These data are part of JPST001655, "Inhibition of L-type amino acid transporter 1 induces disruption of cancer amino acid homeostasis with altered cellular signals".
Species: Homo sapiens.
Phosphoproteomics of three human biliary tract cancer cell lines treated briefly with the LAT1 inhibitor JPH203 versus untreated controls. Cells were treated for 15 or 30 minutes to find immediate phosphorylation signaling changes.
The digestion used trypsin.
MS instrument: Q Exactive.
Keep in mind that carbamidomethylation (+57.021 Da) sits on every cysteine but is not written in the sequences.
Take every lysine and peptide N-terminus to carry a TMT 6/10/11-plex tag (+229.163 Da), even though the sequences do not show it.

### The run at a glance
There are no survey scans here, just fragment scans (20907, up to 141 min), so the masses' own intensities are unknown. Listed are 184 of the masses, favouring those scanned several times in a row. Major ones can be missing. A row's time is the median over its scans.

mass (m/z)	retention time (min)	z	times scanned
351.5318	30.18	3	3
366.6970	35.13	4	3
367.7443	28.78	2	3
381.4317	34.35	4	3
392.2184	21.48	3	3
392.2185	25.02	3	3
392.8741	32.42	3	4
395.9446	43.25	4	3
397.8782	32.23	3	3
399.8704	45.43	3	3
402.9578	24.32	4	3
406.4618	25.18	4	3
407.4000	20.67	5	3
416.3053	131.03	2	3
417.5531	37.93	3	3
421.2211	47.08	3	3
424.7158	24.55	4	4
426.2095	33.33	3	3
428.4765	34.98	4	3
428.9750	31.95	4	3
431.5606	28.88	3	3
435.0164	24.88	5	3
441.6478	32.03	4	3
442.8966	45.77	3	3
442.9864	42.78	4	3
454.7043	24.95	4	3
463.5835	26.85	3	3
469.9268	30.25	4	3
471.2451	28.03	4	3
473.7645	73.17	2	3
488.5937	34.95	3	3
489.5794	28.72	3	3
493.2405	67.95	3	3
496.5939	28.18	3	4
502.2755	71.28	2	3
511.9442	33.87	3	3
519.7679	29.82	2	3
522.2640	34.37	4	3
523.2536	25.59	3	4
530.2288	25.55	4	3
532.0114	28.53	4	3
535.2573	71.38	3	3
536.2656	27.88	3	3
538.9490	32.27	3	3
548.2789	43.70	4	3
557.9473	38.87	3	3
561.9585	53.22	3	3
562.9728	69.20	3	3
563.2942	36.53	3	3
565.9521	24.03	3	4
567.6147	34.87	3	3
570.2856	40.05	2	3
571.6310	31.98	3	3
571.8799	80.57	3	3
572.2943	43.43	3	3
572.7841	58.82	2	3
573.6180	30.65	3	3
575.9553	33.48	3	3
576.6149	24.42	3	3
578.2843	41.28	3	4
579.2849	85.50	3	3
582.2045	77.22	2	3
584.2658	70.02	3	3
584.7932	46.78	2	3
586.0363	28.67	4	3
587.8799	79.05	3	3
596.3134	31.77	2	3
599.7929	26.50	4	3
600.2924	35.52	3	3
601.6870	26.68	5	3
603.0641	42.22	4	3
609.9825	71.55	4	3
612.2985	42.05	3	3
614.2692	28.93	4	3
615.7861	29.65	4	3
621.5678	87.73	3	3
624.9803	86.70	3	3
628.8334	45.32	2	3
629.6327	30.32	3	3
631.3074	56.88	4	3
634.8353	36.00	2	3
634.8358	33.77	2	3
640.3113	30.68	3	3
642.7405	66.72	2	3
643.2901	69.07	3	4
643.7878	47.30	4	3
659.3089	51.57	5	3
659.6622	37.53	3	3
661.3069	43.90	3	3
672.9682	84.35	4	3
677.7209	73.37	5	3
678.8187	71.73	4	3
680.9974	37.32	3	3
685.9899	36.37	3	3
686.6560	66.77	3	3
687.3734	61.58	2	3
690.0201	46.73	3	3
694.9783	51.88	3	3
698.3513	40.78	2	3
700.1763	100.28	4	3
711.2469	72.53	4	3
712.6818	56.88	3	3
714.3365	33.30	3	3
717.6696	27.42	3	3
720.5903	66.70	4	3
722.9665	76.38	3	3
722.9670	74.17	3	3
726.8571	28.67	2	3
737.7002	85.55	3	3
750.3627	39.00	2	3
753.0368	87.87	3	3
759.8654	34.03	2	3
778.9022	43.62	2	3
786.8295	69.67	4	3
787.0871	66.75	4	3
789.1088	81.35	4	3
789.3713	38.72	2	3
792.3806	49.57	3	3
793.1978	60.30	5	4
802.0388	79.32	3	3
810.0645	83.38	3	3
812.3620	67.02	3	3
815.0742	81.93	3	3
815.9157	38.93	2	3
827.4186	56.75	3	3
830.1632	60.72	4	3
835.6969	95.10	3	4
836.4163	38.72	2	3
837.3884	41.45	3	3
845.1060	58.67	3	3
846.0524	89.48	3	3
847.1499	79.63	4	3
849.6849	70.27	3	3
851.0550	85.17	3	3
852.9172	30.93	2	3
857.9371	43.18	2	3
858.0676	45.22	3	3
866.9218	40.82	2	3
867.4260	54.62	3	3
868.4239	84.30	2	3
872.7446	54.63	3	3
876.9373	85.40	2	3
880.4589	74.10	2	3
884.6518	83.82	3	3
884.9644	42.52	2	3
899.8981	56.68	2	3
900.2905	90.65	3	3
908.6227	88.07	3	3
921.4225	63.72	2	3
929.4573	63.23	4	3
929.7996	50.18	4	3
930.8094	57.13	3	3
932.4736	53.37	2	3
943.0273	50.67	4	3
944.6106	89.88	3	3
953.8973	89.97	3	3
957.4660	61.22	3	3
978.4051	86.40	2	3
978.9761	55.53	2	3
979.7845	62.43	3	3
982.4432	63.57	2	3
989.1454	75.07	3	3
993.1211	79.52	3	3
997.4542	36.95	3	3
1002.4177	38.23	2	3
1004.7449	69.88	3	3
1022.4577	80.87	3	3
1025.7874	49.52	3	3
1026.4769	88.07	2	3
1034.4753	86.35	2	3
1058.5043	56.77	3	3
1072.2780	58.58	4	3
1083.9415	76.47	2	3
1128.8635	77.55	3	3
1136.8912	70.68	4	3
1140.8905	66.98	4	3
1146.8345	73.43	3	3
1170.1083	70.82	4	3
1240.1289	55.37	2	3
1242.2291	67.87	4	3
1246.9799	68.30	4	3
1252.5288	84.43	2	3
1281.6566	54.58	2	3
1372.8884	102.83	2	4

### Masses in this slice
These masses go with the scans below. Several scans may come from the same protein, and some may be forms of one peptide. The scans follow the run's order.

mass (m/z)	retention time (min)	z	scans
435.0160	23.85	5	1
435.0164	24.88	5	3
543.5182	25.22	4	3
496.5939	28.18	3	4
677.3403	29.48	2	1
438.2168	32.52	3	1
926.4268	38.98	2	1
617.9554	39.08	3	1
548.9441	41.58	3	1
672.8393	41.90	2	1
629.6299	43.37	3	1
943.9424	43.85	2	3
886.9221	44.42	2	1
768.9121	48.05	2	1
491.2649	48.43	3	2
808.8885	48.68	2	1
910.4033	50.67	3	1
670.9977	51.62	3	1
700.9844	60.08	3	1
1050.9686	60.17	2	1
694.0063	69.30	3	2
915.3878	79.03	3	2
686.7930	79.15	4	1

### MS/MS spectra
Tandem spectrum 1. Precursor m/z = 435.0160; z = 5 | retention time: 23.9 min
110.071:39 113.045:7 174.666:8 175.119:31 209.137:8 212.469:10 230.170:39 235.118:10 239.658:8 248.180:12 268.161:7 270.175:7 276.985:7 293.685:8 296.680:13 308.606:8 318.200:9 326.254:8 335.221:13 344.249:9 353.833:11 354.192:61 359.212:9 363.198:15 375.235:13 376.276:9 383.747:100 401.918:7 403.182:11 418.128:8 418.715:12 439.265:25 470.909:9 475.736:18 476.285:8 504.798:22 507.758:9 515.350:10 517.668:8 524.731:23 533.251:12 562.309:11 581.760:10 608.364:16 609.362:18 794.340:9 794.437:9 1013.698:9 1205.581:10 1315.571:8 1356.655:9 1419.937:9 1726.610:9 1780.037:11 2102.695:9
Annotation: 110.071: Imm-H, 175.119: y1, 230.170: intact tag, 235.118: internal-PH, 296.680: b3-H3PO4++, 335.221: y3++, 354.192: b4-H3PO4++, 375.235: y4-NH3++, 383.747: y4++, 403.182: b4++, 418.715: b5-H3PO4++, 439.265: y5-NH3++, 475.736: b6-H3PO4++, 476.285: y6++, 504.798: y7++, 515.350: y2-NH3, 524.731: b6++, 533.251: b7-H3PO4++, 562.309: y8++
Plausible peptides:
1. RHS(ph)DENDGGQPHKR (firm)
Protein: Nuclear cap-binding protein subunit 1 (NCBP1, Q09161)

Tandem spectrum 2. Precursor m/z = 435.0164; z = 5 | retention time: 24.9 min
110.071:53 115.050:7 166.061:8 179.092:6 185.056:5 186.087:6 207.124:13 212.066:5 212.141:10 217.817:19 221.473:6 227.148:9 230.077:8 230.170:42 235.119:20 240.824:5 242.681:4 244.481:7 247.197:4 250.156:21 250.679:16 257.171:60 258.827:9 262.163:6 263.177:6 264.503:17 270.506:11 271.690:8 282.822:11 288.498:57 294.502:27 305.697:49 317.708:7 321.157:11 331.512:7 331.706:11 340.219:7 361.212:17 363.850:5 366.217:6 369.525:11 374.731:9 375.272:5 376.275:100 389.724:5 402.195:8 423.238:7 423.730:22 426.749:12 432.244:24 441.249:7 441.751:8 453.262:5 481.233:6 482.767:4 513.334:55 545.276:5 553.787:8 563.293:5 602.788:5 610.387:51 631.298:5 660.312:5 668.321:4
Annotation: 110.071: Imm-H, 115.050: internal-GG, 186.087: internal-GQ, 207.124: internal-PH-CO, 227.148: b3+++, 230.077: internal-ND, 230.170: intact tag, 235.119: internal-PH, 257.171: y2++, 263.177: b2-NH3++, 271.690: b2++, 305.697: y3++, 321.157: b5+++, 331.706: b3-NH3++, 340.219: b3++, 361.212: y4-NH3++, 374.731: b4-H3PO4++, 376.275: y1, 389.724: y5-NH3++, 426.749: y6++, 432.244: b5-H3PO4++, 481.233: b5++, 513.334: y2, 553.787: b7-H3PO4++, 610.387: y3, 668.321: b10-H3PO4++
Plausible peptides:
1. RRHS(ph)DENDGGQPHK (firm)
Protein: Nuclear cap-binding protein subunit 1 (NCBP1, Q09161)

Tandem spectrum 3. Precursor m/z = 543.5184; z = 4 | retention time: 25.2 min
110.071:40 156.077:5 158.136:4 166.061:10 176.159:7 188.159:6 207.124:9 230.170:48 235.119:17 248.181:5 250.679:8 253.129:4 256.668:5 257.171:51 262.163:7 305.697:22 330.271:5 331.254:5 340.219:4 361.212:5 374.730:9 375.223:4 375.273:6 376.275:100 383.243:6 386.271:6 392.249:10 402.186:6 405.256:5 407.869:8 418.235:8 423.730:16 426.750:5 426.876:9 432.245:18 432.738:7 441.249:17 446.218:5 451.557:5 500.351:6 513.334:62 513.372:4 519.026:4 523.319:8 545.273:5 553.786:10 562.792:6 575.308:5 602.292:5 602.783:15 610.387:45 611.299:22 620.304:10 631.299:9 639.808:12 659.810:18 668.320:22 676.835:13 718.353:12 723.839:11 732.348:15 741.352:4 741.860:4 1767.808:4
The same neutral mass as scan 2, in a different charge state and at about the same time. The peaks in common include scan 2's b3++, y1, y2, y2++, y3, y3++ and y6++.
Annotation: 110.071: Imm-H, 207.124: internal-PH-CO, 230.170: intact tag, 235.119: internal-PH, 257.171: y2++, 305.697: y3++, 340.219: b3++, 361.212: y4-NH3++, 374.730: b4-H3PO4++, 376.275: y1, 386.271: b1, 402.186: b7+++, 418.235: y6-NH3++, 426.750: y6++, 432.245: b5-H3PO4++, 513.334: y2, 519.026: precursor-H3PO4++++, 553.786: b7-H3PO4++, 610.387: y3, 611.299: b8-H3PO4++, 639.808: b9-H3PO4++, 668.320: b10-H3PO4++, 732.348: b11-H3PO4++
Plausible peptides:
1. RRHS(ph)DENDGGQPHK (firm)
Protein: Nuclear cap-binding protein subunit 1 (NCBP1, Q09161)

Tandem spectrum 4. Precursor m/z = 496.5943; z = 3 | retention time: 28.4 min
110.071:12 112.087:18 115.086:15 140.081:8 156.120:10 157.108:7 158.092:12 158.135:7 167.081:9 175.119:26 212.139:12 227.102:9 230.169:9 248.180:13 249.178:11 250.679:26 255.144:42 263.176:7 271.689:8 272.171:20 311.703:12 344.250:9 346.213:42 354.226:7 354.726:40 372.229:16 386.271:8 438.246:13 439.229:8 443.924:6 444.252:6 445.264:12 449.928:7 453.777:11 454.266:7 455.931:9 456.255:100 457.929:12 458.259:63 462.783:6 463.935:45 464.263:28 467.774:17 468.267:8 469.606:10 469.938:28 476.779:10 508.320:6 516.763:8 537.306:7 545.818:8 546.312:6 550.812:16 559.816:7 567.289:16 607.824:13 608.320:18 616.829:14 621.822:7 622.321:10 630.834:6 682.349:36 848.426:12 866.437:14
Annotation: none made
Plausible peptides: no confident match

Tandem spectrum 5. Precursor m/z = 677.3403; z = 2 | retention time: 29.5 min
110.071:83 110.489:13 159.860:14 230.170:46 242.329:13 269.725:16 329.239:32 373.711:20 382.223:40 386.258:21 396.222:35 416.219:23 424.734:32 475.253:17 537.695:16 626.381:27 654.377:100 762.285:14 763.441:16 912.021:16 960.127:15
Annotation: 230.170: intact tag, 329.239: b1, 416.219: y4
Plausible peptides:
1. VVS(ph)QSQPGSR (speculative)
2. VVSQS(ph)QPGSR (speculative)
Protein: a variant or close relative of CLIP-associating protein 1 (CLASP1, Q7Z460), if the peptide is right

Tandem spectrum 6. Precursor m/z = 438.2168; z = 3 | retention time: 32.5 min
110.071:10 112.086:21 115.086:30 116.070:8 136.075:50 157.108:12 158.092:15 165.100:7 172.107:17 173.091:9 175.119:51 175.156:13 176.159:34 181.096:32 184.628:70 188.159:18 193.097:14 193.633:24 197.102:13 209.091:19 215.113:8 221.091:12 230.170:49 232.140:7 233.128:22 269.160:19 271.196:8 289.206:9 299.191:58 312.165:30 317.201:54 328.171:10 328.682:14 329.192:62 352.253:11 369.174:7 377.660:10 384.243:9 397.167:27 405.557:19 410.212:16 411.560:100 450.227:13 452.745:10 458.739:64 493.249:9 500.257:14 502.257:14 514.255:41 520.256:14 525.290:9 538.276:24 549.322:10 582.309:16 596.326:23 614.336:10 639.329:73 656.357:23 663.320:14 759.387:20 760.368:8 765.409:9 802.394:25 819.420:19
Annotation: 112.086: Imm-R-NH3, 136.075: Imm-Y, 157.108: y1-H2O, 158.092: y1-NH3, 165.100: y3++, 175.119: y1, 215.113: y2-NH3, 230.170: intact tag, 232.140: y2, 312.165: y3-NH3, 328.171: internal-GGGR, 328.682: y7++, 329.192: y3, 369.174: a1, 397.167: b1, 405.557: precursor-H3PO4+++, 410.212: y8++, 450.227: y9-NH3++, 458.739: y9++, 525.290: y5-NH3, 582.309: y6-NH3, 639.329: y7-NH3, 656.357: y7, 802.394: y8-NH3, 819.420: y8
Plausible peptides:
1. S(ph)PYGGGRPGR (firm)
Protein: Small ribosomal subunit protein uS4 (RPS9, P46781)

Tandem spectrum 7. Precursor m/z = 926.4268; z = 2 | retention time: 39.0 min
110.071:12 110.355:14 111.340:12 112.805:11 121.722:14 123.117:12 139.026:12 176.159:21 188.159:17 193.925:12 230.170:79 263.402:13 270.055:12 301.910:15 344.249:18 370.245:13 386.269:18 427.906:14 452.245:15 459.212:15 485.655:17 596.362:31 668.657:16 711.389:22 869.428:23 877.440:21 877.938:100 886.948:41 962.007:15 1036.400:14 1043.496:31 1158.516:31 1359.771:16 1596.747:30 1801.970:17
Annotation: 230.170: intact tag, 386.269: b1, 596.362: y3, 711.389: y4, 877.440: precursor-H3PO4++, 1043.496: b7-H3PO4, 1158.516: b8-H3PO4
Plausible peptides:
1. RS(ph)NEETDDYGK (tentative)
2. RSNEET(ph)DDYGK (tentative)
Protein: Cyclin-dependent kinase 12 (CDK12, Q9NYV4)

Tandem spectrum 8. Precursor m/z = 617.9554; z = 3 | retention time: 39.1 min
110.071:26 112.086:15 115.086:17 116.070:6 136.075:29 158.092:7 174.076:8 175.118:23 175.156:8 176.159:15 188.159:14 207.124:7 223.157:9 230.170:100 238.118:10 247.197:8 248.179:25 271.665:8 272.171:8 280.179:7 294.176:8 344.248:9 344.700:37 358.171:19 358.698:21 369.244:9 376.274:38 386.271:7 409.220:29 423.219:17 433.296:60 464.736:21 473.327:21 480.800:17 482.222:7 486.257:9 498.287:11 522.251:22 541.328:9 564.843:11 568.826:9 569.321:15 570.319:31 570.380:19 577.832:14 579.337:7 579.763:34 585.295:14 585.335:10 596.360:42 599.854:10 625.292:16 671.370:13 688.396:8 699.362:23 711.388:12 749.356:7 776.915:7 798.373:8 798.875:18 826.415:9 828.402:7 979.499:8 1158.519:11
Annotation: 112.086: Imm-R-NH3, 136.075: Imm-Y, 230.170: intact tag, 294.176: b3++, 358.698: b4++, 376.274: y1, 386.271: b1, 423.219: b5++, 433.296: y2, 464.736: b6-H3PO4++, 522.251: b7-H3PO4++, 570.319: b3-NH3, 579.337: y3-NH3, 579.763: b8-H3PO4++, 585.295: precursor-H3PO4+++, 596.360: y3, 699.362: b4-NH3, 711.388: y4, 826.415: y5, 828.402: b5-NH3, 1158.519: b8-H3PO4
Plausible peptides:
1. RSNEET(ph)DDYGK (firm)
Protein: Cyclin-dependent kinase 12 (CDK12, Q9NYV4)

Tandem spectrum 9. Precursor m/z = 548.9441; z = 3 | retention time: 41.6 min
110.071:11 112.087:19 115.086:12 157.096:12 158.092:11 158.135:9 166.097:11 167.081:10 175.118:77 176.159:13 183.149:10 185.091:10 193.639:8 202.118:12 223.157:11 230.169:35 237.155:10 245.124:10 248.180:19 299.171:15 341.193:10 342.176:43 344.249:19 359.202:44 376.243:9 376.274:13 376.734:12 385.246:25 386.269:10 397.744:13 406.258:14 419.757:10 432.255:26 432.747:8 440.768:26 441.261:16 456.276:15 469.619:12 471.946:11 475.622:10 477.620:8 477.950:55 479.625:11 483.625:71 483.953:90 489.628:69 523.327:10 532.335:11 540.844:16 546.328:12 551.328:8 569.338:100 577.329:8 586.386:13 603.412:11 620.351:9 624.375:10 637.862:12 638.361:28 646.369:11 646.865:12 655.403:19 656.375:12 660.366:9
Annotation: 112.087: Imm-R-NH3, 158.092: y1-NH3, 175.118: y1, 193.639: b1++, 230.169: intact tag, 237.155: b2++, 245.124: y2-NH3, 341.193: y3-H2O, 342.176: y3-NH3, 359.202: y3, 386.269: b1, 406.258: b5-H3PO4++, 456.276: b2-NH3, 551.328: y5-H2O, 569.338: y5, 586.386: b3, 638.361: y6-H3PO4, 655.403: b4-H3PO4
Plausible peptides:
1. RSLS(ph)RS(ph)PLPSR (good)
Protein: Cyclin-dependent kinase 12 (CDK12, Q9NYV4)

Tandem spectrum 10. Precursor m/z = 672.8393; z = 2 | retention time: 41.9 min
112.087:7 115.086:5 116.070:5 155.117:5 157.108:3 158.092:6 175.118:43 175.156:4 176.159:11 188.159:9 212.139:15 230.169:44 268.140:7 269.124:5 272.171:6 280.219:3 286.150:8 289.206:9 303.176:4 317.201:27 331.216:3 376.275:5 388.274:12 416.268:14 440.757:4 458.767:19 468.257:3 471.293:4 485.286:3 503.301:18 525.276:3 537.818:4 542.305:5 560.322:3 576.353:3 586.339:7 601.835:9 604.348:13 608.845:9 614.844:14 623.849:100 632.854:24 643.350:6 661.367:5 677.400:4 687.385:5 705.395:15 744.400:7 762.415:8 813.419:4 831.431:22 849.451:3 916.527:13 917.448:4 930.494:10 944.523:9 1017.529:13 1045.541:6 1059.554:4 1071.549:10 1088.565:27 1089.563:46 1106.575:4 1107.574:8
Annotation: 112.087: Imm-R-NH3, 157.108: y1-H2O, 158.092: y1-NH3, 175.118: y1, 230.169: intact tag, 286.150: y2-NH3, 289.206: a1, 303.176: y2, 317.201: b1, 388.274: a2, 416.268: b2, 485.286: b3-H2O, 503.301: b3, 542.305: y5-H3PO4, 576.353: a4, 586.339: b4-H2O, 604.348: b4, 623.849: precursor-H3PO4++, 643.350: y6-H3PO4, 677.400: a5, 687.385: b5-H2O, 705.395: b5, 744.400: b6-H2O, 762.415: b6, 831.431: b7-H3PO4, 930.494: y9-H3PO4, 944.523: b8-H3PO4
Plausible peptides:
1. SVSTTGS(ph)LQR (firm)
Protein: CLIP-associating protein 1 (CLASP1, Q7Z460)

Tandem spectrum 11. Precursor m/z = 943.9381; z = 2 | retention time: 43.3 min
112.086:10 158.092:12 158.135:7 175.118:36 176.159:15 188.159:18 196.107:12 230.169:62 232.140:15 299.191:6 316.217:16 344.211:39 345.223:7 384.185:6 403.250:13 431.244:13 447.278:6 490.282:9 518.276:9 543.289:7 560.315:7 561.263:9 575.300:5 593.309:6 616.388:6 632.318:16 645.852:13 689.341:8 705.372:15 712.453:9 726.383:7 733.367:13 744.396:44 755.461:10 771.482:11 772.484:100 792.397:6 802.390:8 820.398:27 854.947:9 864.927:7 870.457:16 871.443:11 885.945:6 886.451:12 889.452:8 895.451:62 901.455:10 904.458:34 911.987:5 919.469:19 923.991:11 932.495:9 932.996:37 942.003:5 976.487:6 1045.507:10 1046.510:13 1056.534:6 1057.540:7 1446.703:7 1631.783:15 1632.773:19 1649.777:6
Annotation: 112.086: Imm-R-NH3, 158.092: y1-NH3, 175.118: y1, 230.169: intact tag, 232.140: y2, 316.217: a1, 344.211: b1, 345.223: y3, 403.250: a2, 431.244: b2, 490.282: a3, 518.276: b3, 543.289: y5-NH3, 560.315: y5, 632.318: b4, 705.372: a5, 726.383: y7-H2O, 733.367: b5, 744.396: y7, 792.397: a6, 802.390: b6-H2O, 820.398: b6, 901.455: b7-H2O, 919.469: b7, 976.487: b8, 1045.507: b9-H3PO4, 1046.510: b9-H3PO4 isotope, 1056.534: y11-H3PO4, 1057.540: y11-H3PO4 isotope
Plausible peptides:
1. NSSNTSVGS(ph)PSNTIGR (good)
Protein: CLIP-associating protein 1 (CLASP1, Q7Z460)

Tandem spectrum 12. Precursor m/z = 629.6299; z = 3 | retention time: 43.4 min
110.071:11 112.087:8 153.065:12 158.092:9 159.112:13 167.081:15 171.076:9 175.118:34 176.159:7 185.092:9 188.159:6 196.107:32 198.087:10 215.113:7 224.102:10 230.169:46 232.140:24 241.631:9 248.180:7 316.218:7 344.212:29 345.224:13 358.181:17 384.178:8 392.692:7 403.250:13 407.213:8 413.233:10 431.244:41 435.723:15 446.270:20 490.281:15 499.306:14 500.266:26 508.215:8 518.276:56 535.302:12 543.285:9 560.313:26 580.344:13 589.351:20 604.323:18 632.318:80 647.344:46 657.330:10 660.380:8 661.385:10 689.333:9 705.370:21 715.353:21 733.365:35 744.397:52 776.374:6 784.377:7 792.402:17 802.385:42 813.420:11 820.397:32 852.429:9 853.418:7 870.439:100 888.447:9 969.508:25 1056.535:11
Same neutral mass as scan 11, at another charge and at about the same time. The peaks in common include that scan's b4, b5, b6, y1, y2, y3, y5 and y7.
Annotation: 112.087: Imm-R-NH3, 158.092: y1-NH3, 167.081: internal-PS-H2O, 175.118: y1, 185.092: internal-PS, 215.113: y2-NH3, 230.169: intact tag, 232.140: y2, 316.218: a1, 344.212: b1, 345.224: y3, 403.250: a2, 407.213: y8-H3PO4++, 413.233: b2-H2O, 431.244: b2, 435.723: y9-H3PO4++, 446.270: y4, 490.281: a3, 500.266: b3-H2O, 518.276: b3, 543.285: y5-NH3, 560.313: y5, 604.323: a4, 632.318: b4, 647.344: y6, 705.370: a5, 715.353: b5-H2O, 733.365: b5, 744.397: y7, 792.402: a6, 802.385: b6-H2O, 813.420: y8-H3PO4, 820.397: b6, 870.439: y9-H3PO4, 969.508: y10-H3PO4, 1056.535: y11-H3PO4
Plausible peptides:
1. NSSNTSVGS(ph)PSNTIGR (firm)
Protein: CLIP-associating protein 1 (CLASP1, Q7Z460)

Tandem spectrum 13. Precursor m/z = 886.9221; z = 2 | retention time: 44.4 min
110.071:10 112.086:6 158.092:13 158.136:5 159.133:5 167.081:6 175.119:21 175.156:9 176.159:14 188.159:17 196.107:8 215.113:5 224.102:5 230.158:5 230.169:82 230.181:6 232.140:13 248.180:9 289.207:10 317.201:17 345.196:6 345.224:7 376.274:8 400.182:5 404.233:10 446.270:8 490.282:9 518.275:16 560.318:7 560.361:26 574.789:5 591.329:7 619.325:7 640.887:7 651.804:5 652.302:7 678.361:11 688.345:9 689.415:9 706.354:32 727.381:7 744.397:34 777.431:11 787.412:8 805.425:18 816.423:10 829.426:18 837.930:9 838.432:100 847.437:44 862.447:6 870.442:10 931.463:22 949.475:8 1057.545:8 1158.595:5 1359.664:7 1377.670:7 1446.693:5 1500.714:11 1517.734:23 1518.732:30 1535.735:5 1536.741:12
Compared with scan 11, the neutral mass is about 114.03 Da lighter. Shared peaks include that scan's y1, y2, y3, y5 and y7. Moved by the same mass: that scan's b4 to 518.275 (b3 here), b5 to 619.325 (b4 here), b6 to 706.354 (b5 here), b7 to 805.425 (b6 here), b8 to 862.447 (b7 here).
Annotation: 112.086: Imm-R-NH3, 158.092: y1-NH3, 175.119: y1, 215.113: y2-NH3, 230.169: intact tag, 232.140: y2, 289.207: a1, 317.201: b1, 345.224: y3, 400.182: internal-PSNT, 404.233: b2, 446.270: y4, 490.282: a3, 518.275: b3, 560.318: y5, 591.329: a4, 619.325: b4, 678.361: a5, 688.345: b5-H2O, 706.354: b5, 727.381: y7-NH3, 744.397: y7, 777.431: a6, 787.412: b6-H2O, 805.425: b6, 837.930: precursor-H3PO4++, 862.447: b7, 870.442: y9-H3PO4, 931.463: b8-H3PO4
Plausible peptides:
1. SSNTSVGS(ph)PSNTIGR (good)
Protein: CLIP-associating protein 1 (CLASP1, Q7Z460)

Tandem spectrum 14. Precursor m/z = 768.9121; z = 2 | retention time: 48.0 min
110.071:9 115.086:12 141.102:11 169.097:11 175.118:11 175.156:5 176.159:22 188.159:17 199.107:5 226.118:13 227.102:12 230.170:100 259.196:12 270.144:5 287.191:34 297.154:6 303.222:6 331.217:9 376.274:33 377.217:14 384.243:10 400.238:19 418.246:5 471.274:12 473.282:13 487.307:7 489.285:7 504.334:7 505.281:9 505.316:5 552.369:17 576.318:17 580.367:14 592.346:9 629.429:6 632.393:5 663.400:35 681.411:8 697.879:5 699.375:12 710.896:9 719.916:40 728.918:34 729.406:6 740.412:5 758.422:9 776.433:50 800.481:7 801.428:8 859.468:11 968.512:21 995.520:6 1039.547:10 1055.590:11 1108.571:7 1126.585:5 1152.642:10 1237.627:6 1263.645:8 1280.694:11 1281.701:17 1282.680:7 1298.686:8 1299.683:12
Annotation: 230.170: intact tag, 259.196: a1, 287.191: b1, 376.274: y1, 384.243: b2, 487.307: y2-H2O, 505.316: y2, 552.369: a4, 580.367: b4, 592.346: y3, 663.400: b5-H3PO4, 719.916: precursor-H3PO4++, 758.422: y5-H2O, 776.433: y5, 859.468: y6-H3PO4, 1055.590: y8-H3PO4, 1152.642: y9-H3PO4
Plausible peptides:
1. GPPVT(ph)PSSEK (good)
Protein: CLIP-associating protein 1 (CLASP1, Q7Z460)

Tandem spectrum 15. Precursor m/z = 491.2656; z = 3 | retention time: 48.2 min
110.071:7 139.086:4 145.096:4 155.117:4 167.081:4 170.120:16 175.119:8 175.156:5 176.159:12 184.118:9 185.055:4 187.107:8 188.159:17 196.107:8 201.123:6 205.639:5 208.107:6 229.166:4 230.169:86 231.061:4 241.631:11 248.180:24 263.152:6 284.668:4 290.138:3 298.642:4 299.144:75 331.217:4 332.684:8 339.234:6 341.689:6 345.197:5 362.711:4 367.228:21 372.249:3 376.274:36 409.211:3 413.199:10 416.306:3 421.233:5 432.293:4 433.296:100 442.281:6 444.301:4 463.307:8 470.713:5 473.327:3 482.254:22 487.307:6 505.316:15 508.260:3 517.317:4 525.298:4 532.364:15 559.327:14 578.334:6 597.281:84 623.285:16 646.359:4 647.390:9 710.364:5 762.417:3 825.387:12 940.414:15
Annotation: 230.169: intact tag, 376.274: y1, 487.307: y2-H2O, 505.316: y2, 517.317: b3
Plausible peptides:
1. SVTSS(ph)PVEK (fair)
2. SVTS(ph)SPVEK (speculative)
Protein: Meiosis regulator and mRNA stability factor 1 (MARF1, Q9Y4F3), if the peptide is right

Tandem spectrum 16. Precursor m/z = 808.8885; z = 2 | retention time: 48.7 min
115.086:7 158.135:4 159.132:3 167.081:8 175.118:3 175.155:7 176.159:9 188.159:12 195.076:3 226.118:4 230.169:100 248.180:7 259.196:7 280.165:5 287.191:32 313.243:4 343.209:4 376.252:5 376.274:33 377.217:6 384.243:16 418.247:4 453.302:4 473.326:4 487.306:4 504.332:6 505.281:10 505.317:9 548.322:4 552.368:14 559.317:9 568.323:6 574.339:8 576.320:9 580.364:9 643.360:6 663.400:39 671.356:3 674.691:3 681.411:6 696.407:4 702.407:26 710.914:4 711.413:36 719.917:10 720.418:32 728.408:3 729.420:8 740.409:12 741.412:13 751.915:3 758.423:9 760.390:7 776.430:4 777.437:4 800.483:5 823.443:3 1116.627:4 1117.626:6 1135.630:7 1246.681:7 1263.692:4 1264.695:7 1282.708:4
Relative to scan 14, the neutral mass is about 79.95 Da heavier. Shared peaks include scan 14's b1, b2, b4, y1 and y2.
Annotation: 230.169: intact tag, 259.196: a1, 287.191: b1, 376.274: y1, 384.243: b2, 453.302: a3, 487.306: y2-H2O, 505.317: y2, 552.368: a4, 574.339: y3-H3PO4, 580.364: b4, 663.400: b5-H3PO4, 758.423: y5-H3PO4
Plausible peptides:
1. GPPVT(ph)PSS(ph)EK (fair)
2. GPPVT(ph)PS(ph)SEK (speculative)
3. GPPVTPS(ph)S(ph)EK (speculative)
Protein: CLIP-associating protein 1 (CLASP1, Q7Z460)

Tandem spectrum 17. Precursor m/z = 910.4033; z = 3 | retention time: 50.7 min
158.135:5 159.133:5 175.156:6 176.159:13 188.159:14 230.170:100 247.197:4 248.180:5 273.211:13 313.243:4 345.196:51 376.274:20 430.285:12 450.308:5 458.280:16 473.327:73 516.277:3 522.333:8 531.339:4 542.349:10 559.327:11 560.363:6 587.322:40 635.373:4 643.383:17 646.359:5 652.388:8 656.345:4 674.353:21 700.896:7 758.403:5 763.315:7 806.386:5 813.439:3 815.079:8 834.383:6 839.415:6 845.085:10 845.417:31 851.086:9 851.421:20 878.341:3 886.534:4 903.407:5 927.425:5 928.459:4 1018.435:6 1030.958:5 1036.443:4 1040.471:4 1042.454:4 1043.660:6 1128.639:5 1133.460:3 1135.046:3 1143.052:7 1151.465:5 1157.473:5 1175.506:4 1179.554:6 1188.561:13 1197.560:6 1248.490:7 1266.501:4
Annotation: 230.170: intact tag, 345.196: b1, 376.274: y1, 430.285: a2, 450.308: y4-H3PO4++, 458.280: b2, 473.327: y2, 522.333: y6-H3PO4++, 542.349: y3-H3PO4, 559.327: a3, 587.322: b3, 643.383: y8-H3PO4++, 646.359: a4, 656.345: b4-H2O, 674.353: b4, 700.896: y9-H3PO4++, 758.403: y10-H3PO4++, 806.386: a5, 834.383: b5, 903.407: b6-H3PO4, 1018.435: b7-H3PO4, 1036.443: b14-H2O++, 1043.660: y6-H3PO4, 1133.460: b8-H3PO4, 1248.490: b9-H3PO4
Plausible peptides:
1. DLESCS(ph)DDDNQGSKS(ph)PK (fair)
2. DLESCS(ph)DDDNQGS(ph)KSPK (speculative)
Protein: G patch domain-containing protein 4 (GPATCH4, Q5T3I0)

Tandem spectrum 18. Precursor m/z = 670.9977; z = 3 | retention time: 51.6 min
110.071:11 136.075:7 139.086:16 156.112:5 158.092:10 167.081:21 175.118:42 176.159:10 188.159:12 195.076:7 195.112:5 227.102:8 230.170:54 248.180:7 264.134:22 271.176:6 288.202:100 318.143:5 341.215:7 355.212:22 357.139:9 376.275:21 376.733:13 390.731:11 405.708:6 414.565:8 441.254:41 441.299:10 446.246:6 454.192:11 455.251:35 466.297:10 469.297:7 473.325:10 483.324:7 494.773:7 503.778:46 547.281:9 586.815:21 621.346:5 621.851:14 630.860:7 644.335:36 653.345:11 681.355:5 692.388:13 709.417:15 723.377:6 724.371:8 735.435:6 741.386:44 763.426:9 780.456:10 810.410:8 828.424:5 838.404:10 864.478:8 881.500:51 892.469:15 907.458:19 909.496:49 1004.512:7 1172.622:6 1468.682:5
Annotation: 158.092: y1-NH3, 175.118: y1, 195.112: internal-PP, 227.102: internal-PE, 230.170: intact tag, 271.176: y2-NH3, 288.202: y2, 355.212: b4++, 357.139: internal-PSGD, 390.731: b5++, 405.708: y8-H3PO4++, 446.246: b6-H2O++, 454.192: internal-PPSGD, 455.251: b6++, 466.297: b2-NH3, 483.324: b2, 494.773: b7-H2O++, 503.778: b7++, 547.281: y5, 586.815: b9-H3PO4++, 644.335: y6, 692.388: b4-NH3, 709.417: b4, 723.377: y7-H2O, 741.386: y7, 763.426: b5-NH3, 780.456: b5, 810.410: y8-H3PO4, 881.500: a6, 892.469: b6-NH3, 907.458: y9-H3PO4, 909.496: b6, 1004.512: y10-H3PO4, 1172.622: b9-H3PO4
Plausible peptides:
1. PRPEAEPPS(ph)PPSGDLR (firm)
Protein: TBC1 domain family member 22A (TBC1D22A, Q8WUA7)

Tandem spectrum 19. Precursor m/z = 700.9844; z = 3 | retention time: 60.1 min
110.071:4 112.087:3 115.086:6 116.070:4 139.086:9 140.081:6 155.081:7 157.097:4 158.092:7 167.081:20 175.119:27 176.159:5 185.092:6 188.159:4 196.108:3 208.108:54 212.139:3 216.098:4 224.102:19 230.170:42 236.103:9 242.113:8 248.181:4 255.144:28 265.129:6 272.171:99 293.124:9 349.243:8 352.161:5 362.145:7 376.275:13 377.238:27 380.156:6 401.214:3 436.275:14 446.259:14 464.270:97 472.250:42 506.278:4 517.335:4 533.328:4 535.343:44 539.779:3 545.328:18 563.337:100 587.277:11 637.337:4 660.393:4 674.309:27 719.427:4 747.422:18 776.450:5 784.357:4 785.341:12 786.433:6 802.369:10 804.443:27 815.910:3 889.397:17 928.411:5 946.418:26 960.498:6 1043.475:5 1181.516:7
Annotation: 112.087: Imm-R-NH3, 155.081: internal-PG, 157.097: internal-PS-CO, 158.092: y1-NH3, 167.081: internal-PS-H2O, 175.119: y1, 185.092: internal-PS, 216.098: internal-SQ, 224.102: internal-PSG-H2O, 230.170: intact tag, 242.113: internal-PSG, 255.144: y2-NH3, 272.171: y2, 349.243: a1, 377.238: b1, 401.214: y3, 436.275: a2, 446.259: b2-H2O, 464.270: b2, 472.250: y4, 535.343: a3, 545.328: b3-H2O, 563.337: b3, 587.277: y5, 660.393: b4, 674.309: y6, 719.427: a5, 747.422: b5, 776.450: a6, 784.357: y7-H2O, 785.341: y7-NH3, 786.433: b6-H2O, 802.369: y7, 804.443: b6, 889.397: y8, 928.411: y9-H2O, 946.418: y9, 960.498: b8-H3PO4, 1043.475: y10
Plausible peptides:
1. FSVPSGSS(ph)PGSQSDAEPR (good)
2. FSVPSGS(ph)SPGSQSDAEPR (speculative)
Protein: Centrosomal protein of 192 kDa (CEP192, Q8TEP8)

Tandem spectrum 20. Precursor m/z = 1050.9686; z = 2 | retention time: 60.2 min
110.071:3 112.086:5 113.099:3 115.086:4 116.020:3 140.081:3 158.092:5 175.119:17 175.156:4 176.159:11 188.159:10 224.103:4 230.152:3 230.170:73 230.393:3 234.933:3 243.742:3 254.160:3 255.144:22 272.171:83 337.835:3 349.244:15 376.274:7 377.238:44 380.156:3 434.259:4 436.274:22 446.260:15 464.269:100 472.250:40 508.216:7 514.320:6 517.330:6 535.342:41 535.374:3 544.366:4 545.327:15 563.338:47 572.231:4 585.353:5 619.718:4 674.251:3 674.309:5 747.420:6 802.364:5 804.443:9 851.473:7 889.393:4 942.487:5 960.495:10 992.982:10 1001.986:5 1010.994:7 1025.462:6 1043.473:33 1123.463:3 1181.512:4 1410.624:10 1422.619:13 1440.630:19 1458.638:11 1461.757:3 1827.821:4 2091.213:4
The same neutral mass as scan 19, in a different charge state and at about the same time. Recurring here: scan 19's b6, y1, y2, y4, y6, y7, y8 and y10.
Annotation: 112.086: Imm-R-NH3, 158.092: y1-NH3, 175.119: y1, 230.170: intact tag, 254.160: y2-H2O, 255.144: y2-NH3, 272.171: y2, 349.244: a1, 377.238: b1, 436.274: a2, 446.260: b2-H2O, 464.269: b2, 472.250: y4, 535.342: a3, 545.327: b3-H2O, 563.338: b3, 572.231: internal-PGSQSD, 674.309: y6, 747.420: b5, 802.364: y7, 804.443: b6, 889.393: y8, 960.495: b8-H3PO4, 1001.986: precursor-H3PO4++, 1025.462: y10-H2O, 1043.473: y10, 1440.630: y15-H3PO4
Plausible peptides:
1. FSVPSGSS(ph)PGSQSDAEPR (fair)
2. FSVPSGS(ph)SPGSQSDAEPR (speculative)
Protein: Centrosomal protein of 192 kDa (CEP192, Q8TEP8)

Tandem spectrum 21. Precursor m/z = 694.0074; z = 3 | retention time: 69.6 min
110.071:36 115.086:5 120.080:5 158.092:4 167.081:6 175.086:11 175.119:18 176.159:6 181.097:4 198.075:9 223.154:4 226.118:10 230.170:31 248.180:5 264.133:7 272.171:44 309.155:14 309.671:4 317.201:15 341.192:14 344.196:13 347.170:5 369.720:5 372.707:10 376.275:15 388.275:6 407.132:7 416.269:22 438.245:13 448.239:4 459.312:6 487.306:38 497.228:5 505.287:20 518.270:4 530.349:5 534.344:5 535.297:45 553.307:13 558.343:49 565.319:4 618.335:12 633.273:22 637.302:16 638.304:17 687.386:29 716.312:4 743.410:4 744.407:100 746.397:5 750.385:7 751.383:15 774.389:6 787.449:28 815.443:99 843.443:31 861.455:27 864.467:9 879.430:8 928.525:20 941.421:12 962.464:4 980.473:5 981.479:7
Annotation: 158.092: y1-NH3, 175.119: y1, 226.118: internal-PQ, 230.170: intact tag, 272.171: y2, 317.201: b1, 341.192: y3-H3PO4, 388.275: a2, 407.132: internal-PQT(ph), 416.269: b2, 438.245: y4-H3PO4, 459.312: a3, 487.306: b3, 530.349: a4, 535.297: y5-H3PO4, 558.343: b4, 633.273: y5, 687.386: b5, 716.312: y6-H3PO4, 744.407: b6, 787.449: a7, 815.443: b7, 928.525: b8, 941.421: y8-H3PO4
Plausible peptides:
1. SVAAEGALLPQT(ph)PPS(ph)PR (firm)
Protein: Ras-specific guanine nucleotide-releasing factor RalGPS2 (RALGPS2, Q86X27)

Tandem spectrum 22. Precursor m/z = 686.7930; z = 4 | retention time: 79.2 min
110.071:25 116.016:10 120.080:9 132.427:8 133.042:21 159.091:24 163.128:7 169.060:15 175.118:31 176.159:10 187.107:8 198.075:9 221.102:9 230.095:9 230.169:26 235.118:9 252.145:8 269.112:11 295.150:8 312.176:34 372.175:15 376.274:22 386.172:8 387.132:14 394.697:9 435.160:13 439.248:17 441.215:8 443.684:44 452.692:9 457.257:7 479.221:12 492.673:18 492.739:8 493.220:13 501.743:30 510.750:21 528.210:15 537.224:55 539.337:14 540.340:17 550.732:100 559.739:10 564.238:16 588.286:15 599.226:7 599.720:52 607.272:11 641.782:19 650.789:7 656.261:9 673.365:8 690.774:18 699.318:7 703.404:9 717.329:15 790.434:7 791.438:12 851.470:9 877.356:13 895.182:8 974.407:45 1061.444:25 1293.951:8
Annotation: 110.071: Imm-H, 120.080: Imm-F, 133.042: Imm-C(cam), 175.118: y1, 187.107: internal-VS, 230.169: intact tag, 235.118: internal-PH, 295.150: y2-NH3, 312.176: y2, 386.172: b5-H3PO4++, 387.132: internal-PCE, 435.160: b5++, 441.215: y3, 443.684: b6-H3PO4++, 492.673: b6++, 493.220: b7-H3PO4++, 537.224: b3-H3PO4, 550.732: b8-H3PO4++, 564.238: internal-PHDVD, 588.286: y4, 599.720: b8++, 607.272: b9-H3PO4++, 656.261: b9++, 699.318: y5-H2O, 717.329: y5, 877.356: y6, 974.407: y7, 1061.444: y8
Plausible peptides:
1. S(ph)AS(ph)PHDVDLCLVSPCEFEHR (firm)
Protein: Microtubule-associated protein 1S (MAP1S, Q66K74)

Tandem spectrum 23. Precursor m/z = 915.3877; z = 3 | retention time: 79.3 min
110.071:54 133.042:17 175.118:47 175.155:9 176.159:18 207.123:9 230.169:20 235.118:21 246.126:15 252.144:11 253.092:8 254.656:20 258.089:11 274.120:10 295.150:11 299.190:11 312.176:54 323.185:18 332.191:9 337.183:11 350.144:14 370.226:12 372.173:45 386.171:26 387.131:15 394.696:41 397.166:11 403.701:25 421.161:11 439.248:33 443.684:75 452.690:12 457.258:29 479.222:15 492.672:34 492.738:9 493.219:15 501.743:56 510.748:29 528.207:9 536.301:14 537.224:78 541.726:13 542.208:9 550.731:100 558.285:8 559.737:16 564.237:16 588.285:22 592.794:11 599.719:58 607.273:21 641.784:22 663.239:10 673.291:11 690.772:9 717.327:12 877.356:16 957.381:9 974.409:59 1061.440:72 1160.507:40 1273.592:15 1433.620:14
The same neutral mass as scan 22, in a different charge state and at about the same time. Shared peaks include that scan's b8++, y1, y2, y4, y5, y6, y7 and y8.
Annotation: 110.071: Imm-H, 133.042: Imm-C(cam), 175.118: y1, 207.123: internal-PH-CO, 230.169: intact tag, 235.118: internal-PH, 246.126: internal-LC-CO, 253.092: internal-HD, 258.089: internal-PC, 274.120: internal-LC, 295.150: y2-NH3, 312.176: y2, 350.144: internal-PHD, 370.226: b2-H3PO4, 386.171: b5-H3PO4++, 387.131: internal-PCE, 397.166: b1, 443.684: b6-H3PO4++, 492.672: b6++, 493.219: b7-H3PO4++, 537.224: b3-H3PO4, 542.208: b7++, 550.731: b8-H3PO4++, 564.237: internal-PHDVD, 588.285: y4, 599.719: b8++, 607.273: b9-H3PO4++, 663.239: internal-PCEFE, 717.327: y5, 877.356: y6, 957.381: y7-NH3, 974.409: y7, 1061.440: y8, 1160.507: y9, 1273.592: y10, 1433.620: y11
Plausible peptides:
1. S(ph)AS(ph)PHDVDLCLVSPCEFEHR (firm)
Protein: Microtubule-associated protein 1S (MAP1S, Q66K74)

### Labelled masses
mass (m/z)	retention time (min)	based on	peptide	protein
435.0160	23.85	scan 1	RHS(ph)DENDGGQPHKR	NCBP1
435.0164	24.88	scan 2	RRHS(ph)DENDGGQPHK	NCBP1
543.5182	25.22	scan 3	RRHS(ph)DENDGGQPHK	NCBP1
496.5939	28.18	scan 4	not assigned	-
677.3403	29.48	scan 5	VVS(ph)QSQPGSR (only a guess)	a variant or close relative of CLASP1, if the peptide is right
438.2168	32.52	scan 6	S(ph)PYGGGRPGR	RPS9
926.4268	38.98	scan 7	RS(ph)NEETDDYGK (site uncertain)	CDK12
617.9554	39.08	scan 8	RSNEET(ph)DDYGK	CDK12
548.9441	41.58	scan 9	RSLS(ph)RS(ph)PLPSR	CDK12
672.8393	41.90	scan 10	SVSTTGS(ph)LQR	CLASP1
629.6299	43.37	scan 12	NSSNTSVGS(ph)PSNTIGR	CLASP1
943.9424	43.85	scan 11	NSSNTSVGS(ph)PSNTIGR	CLASP1
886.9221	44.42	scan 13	SSNTSVGS(ph)PSNTIGR	CLASP1
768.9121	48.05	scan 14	GPPVT(ph)PSSEK	CLASP1
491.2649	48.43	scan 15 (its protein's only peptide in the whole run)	SVTSS(ph)PVEK (uncertain)	MARF1, if the peptide is right (rests on one peptide)
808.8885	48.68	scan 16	GPPVT(ph)PSS(ph)EK (site uncertain)	CLASP1
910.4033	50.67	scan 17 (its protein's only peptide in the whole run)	DLESCS(ph)DDDNQGSKS(ph)PK (site uncertain)	GPATCH4 (rests on one peptide)
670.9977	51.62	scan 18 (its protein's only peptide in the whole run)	PRPEAEPPS(ph)PPSGDLR	TBC1D22A (rests on one peptide)
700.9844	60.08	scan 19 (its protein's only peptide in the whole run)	FSVPSGSS(ph)PGSQSDAEPR (site uncertain)	CEP192 (rests on one peptide)
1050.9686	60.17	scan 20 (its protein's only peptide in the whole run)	FSVPSGSS(ph)PGSQSDAEPR (site uncertain)	CEP192 (rests on one peptide)
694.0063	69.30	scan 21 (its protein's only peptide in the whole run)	SVAAEGALLPQT(ph)PPS(ph)PR	RALGPS2 (rests on one peptide)
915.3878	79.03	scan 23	S(ph)AS(ph)PHDVDLCLVSPCEFEHR	MAP1S
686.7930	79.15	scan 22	S(ph)AS(ph)PHDVDLCLVSPCEFEHR	MAP1S

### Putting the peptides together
- Scans 1, 2 and 3: 2 peptides of Nuclear cap-binding protein subunit 1 (NCBP1, Q09161). These scans cover residues 4-18 of its 790 residues.
- Scans 7, 8 and 9: 2 peptides of Cyclin-dependent kinase 12 (CDK12, Q9NYV4). These scans cover residues 153-163 and 340-350 of its 1490 residues.
- Scans 10, 11, 12, 13, 14 and 16: 4 peptides of CLIP-associating protein 1 (CLASP1, Q7Z460). These scans cover residues 588-597, 707-716 and 1083-1098 of its 1538 residues. Scan 5 may belong here too.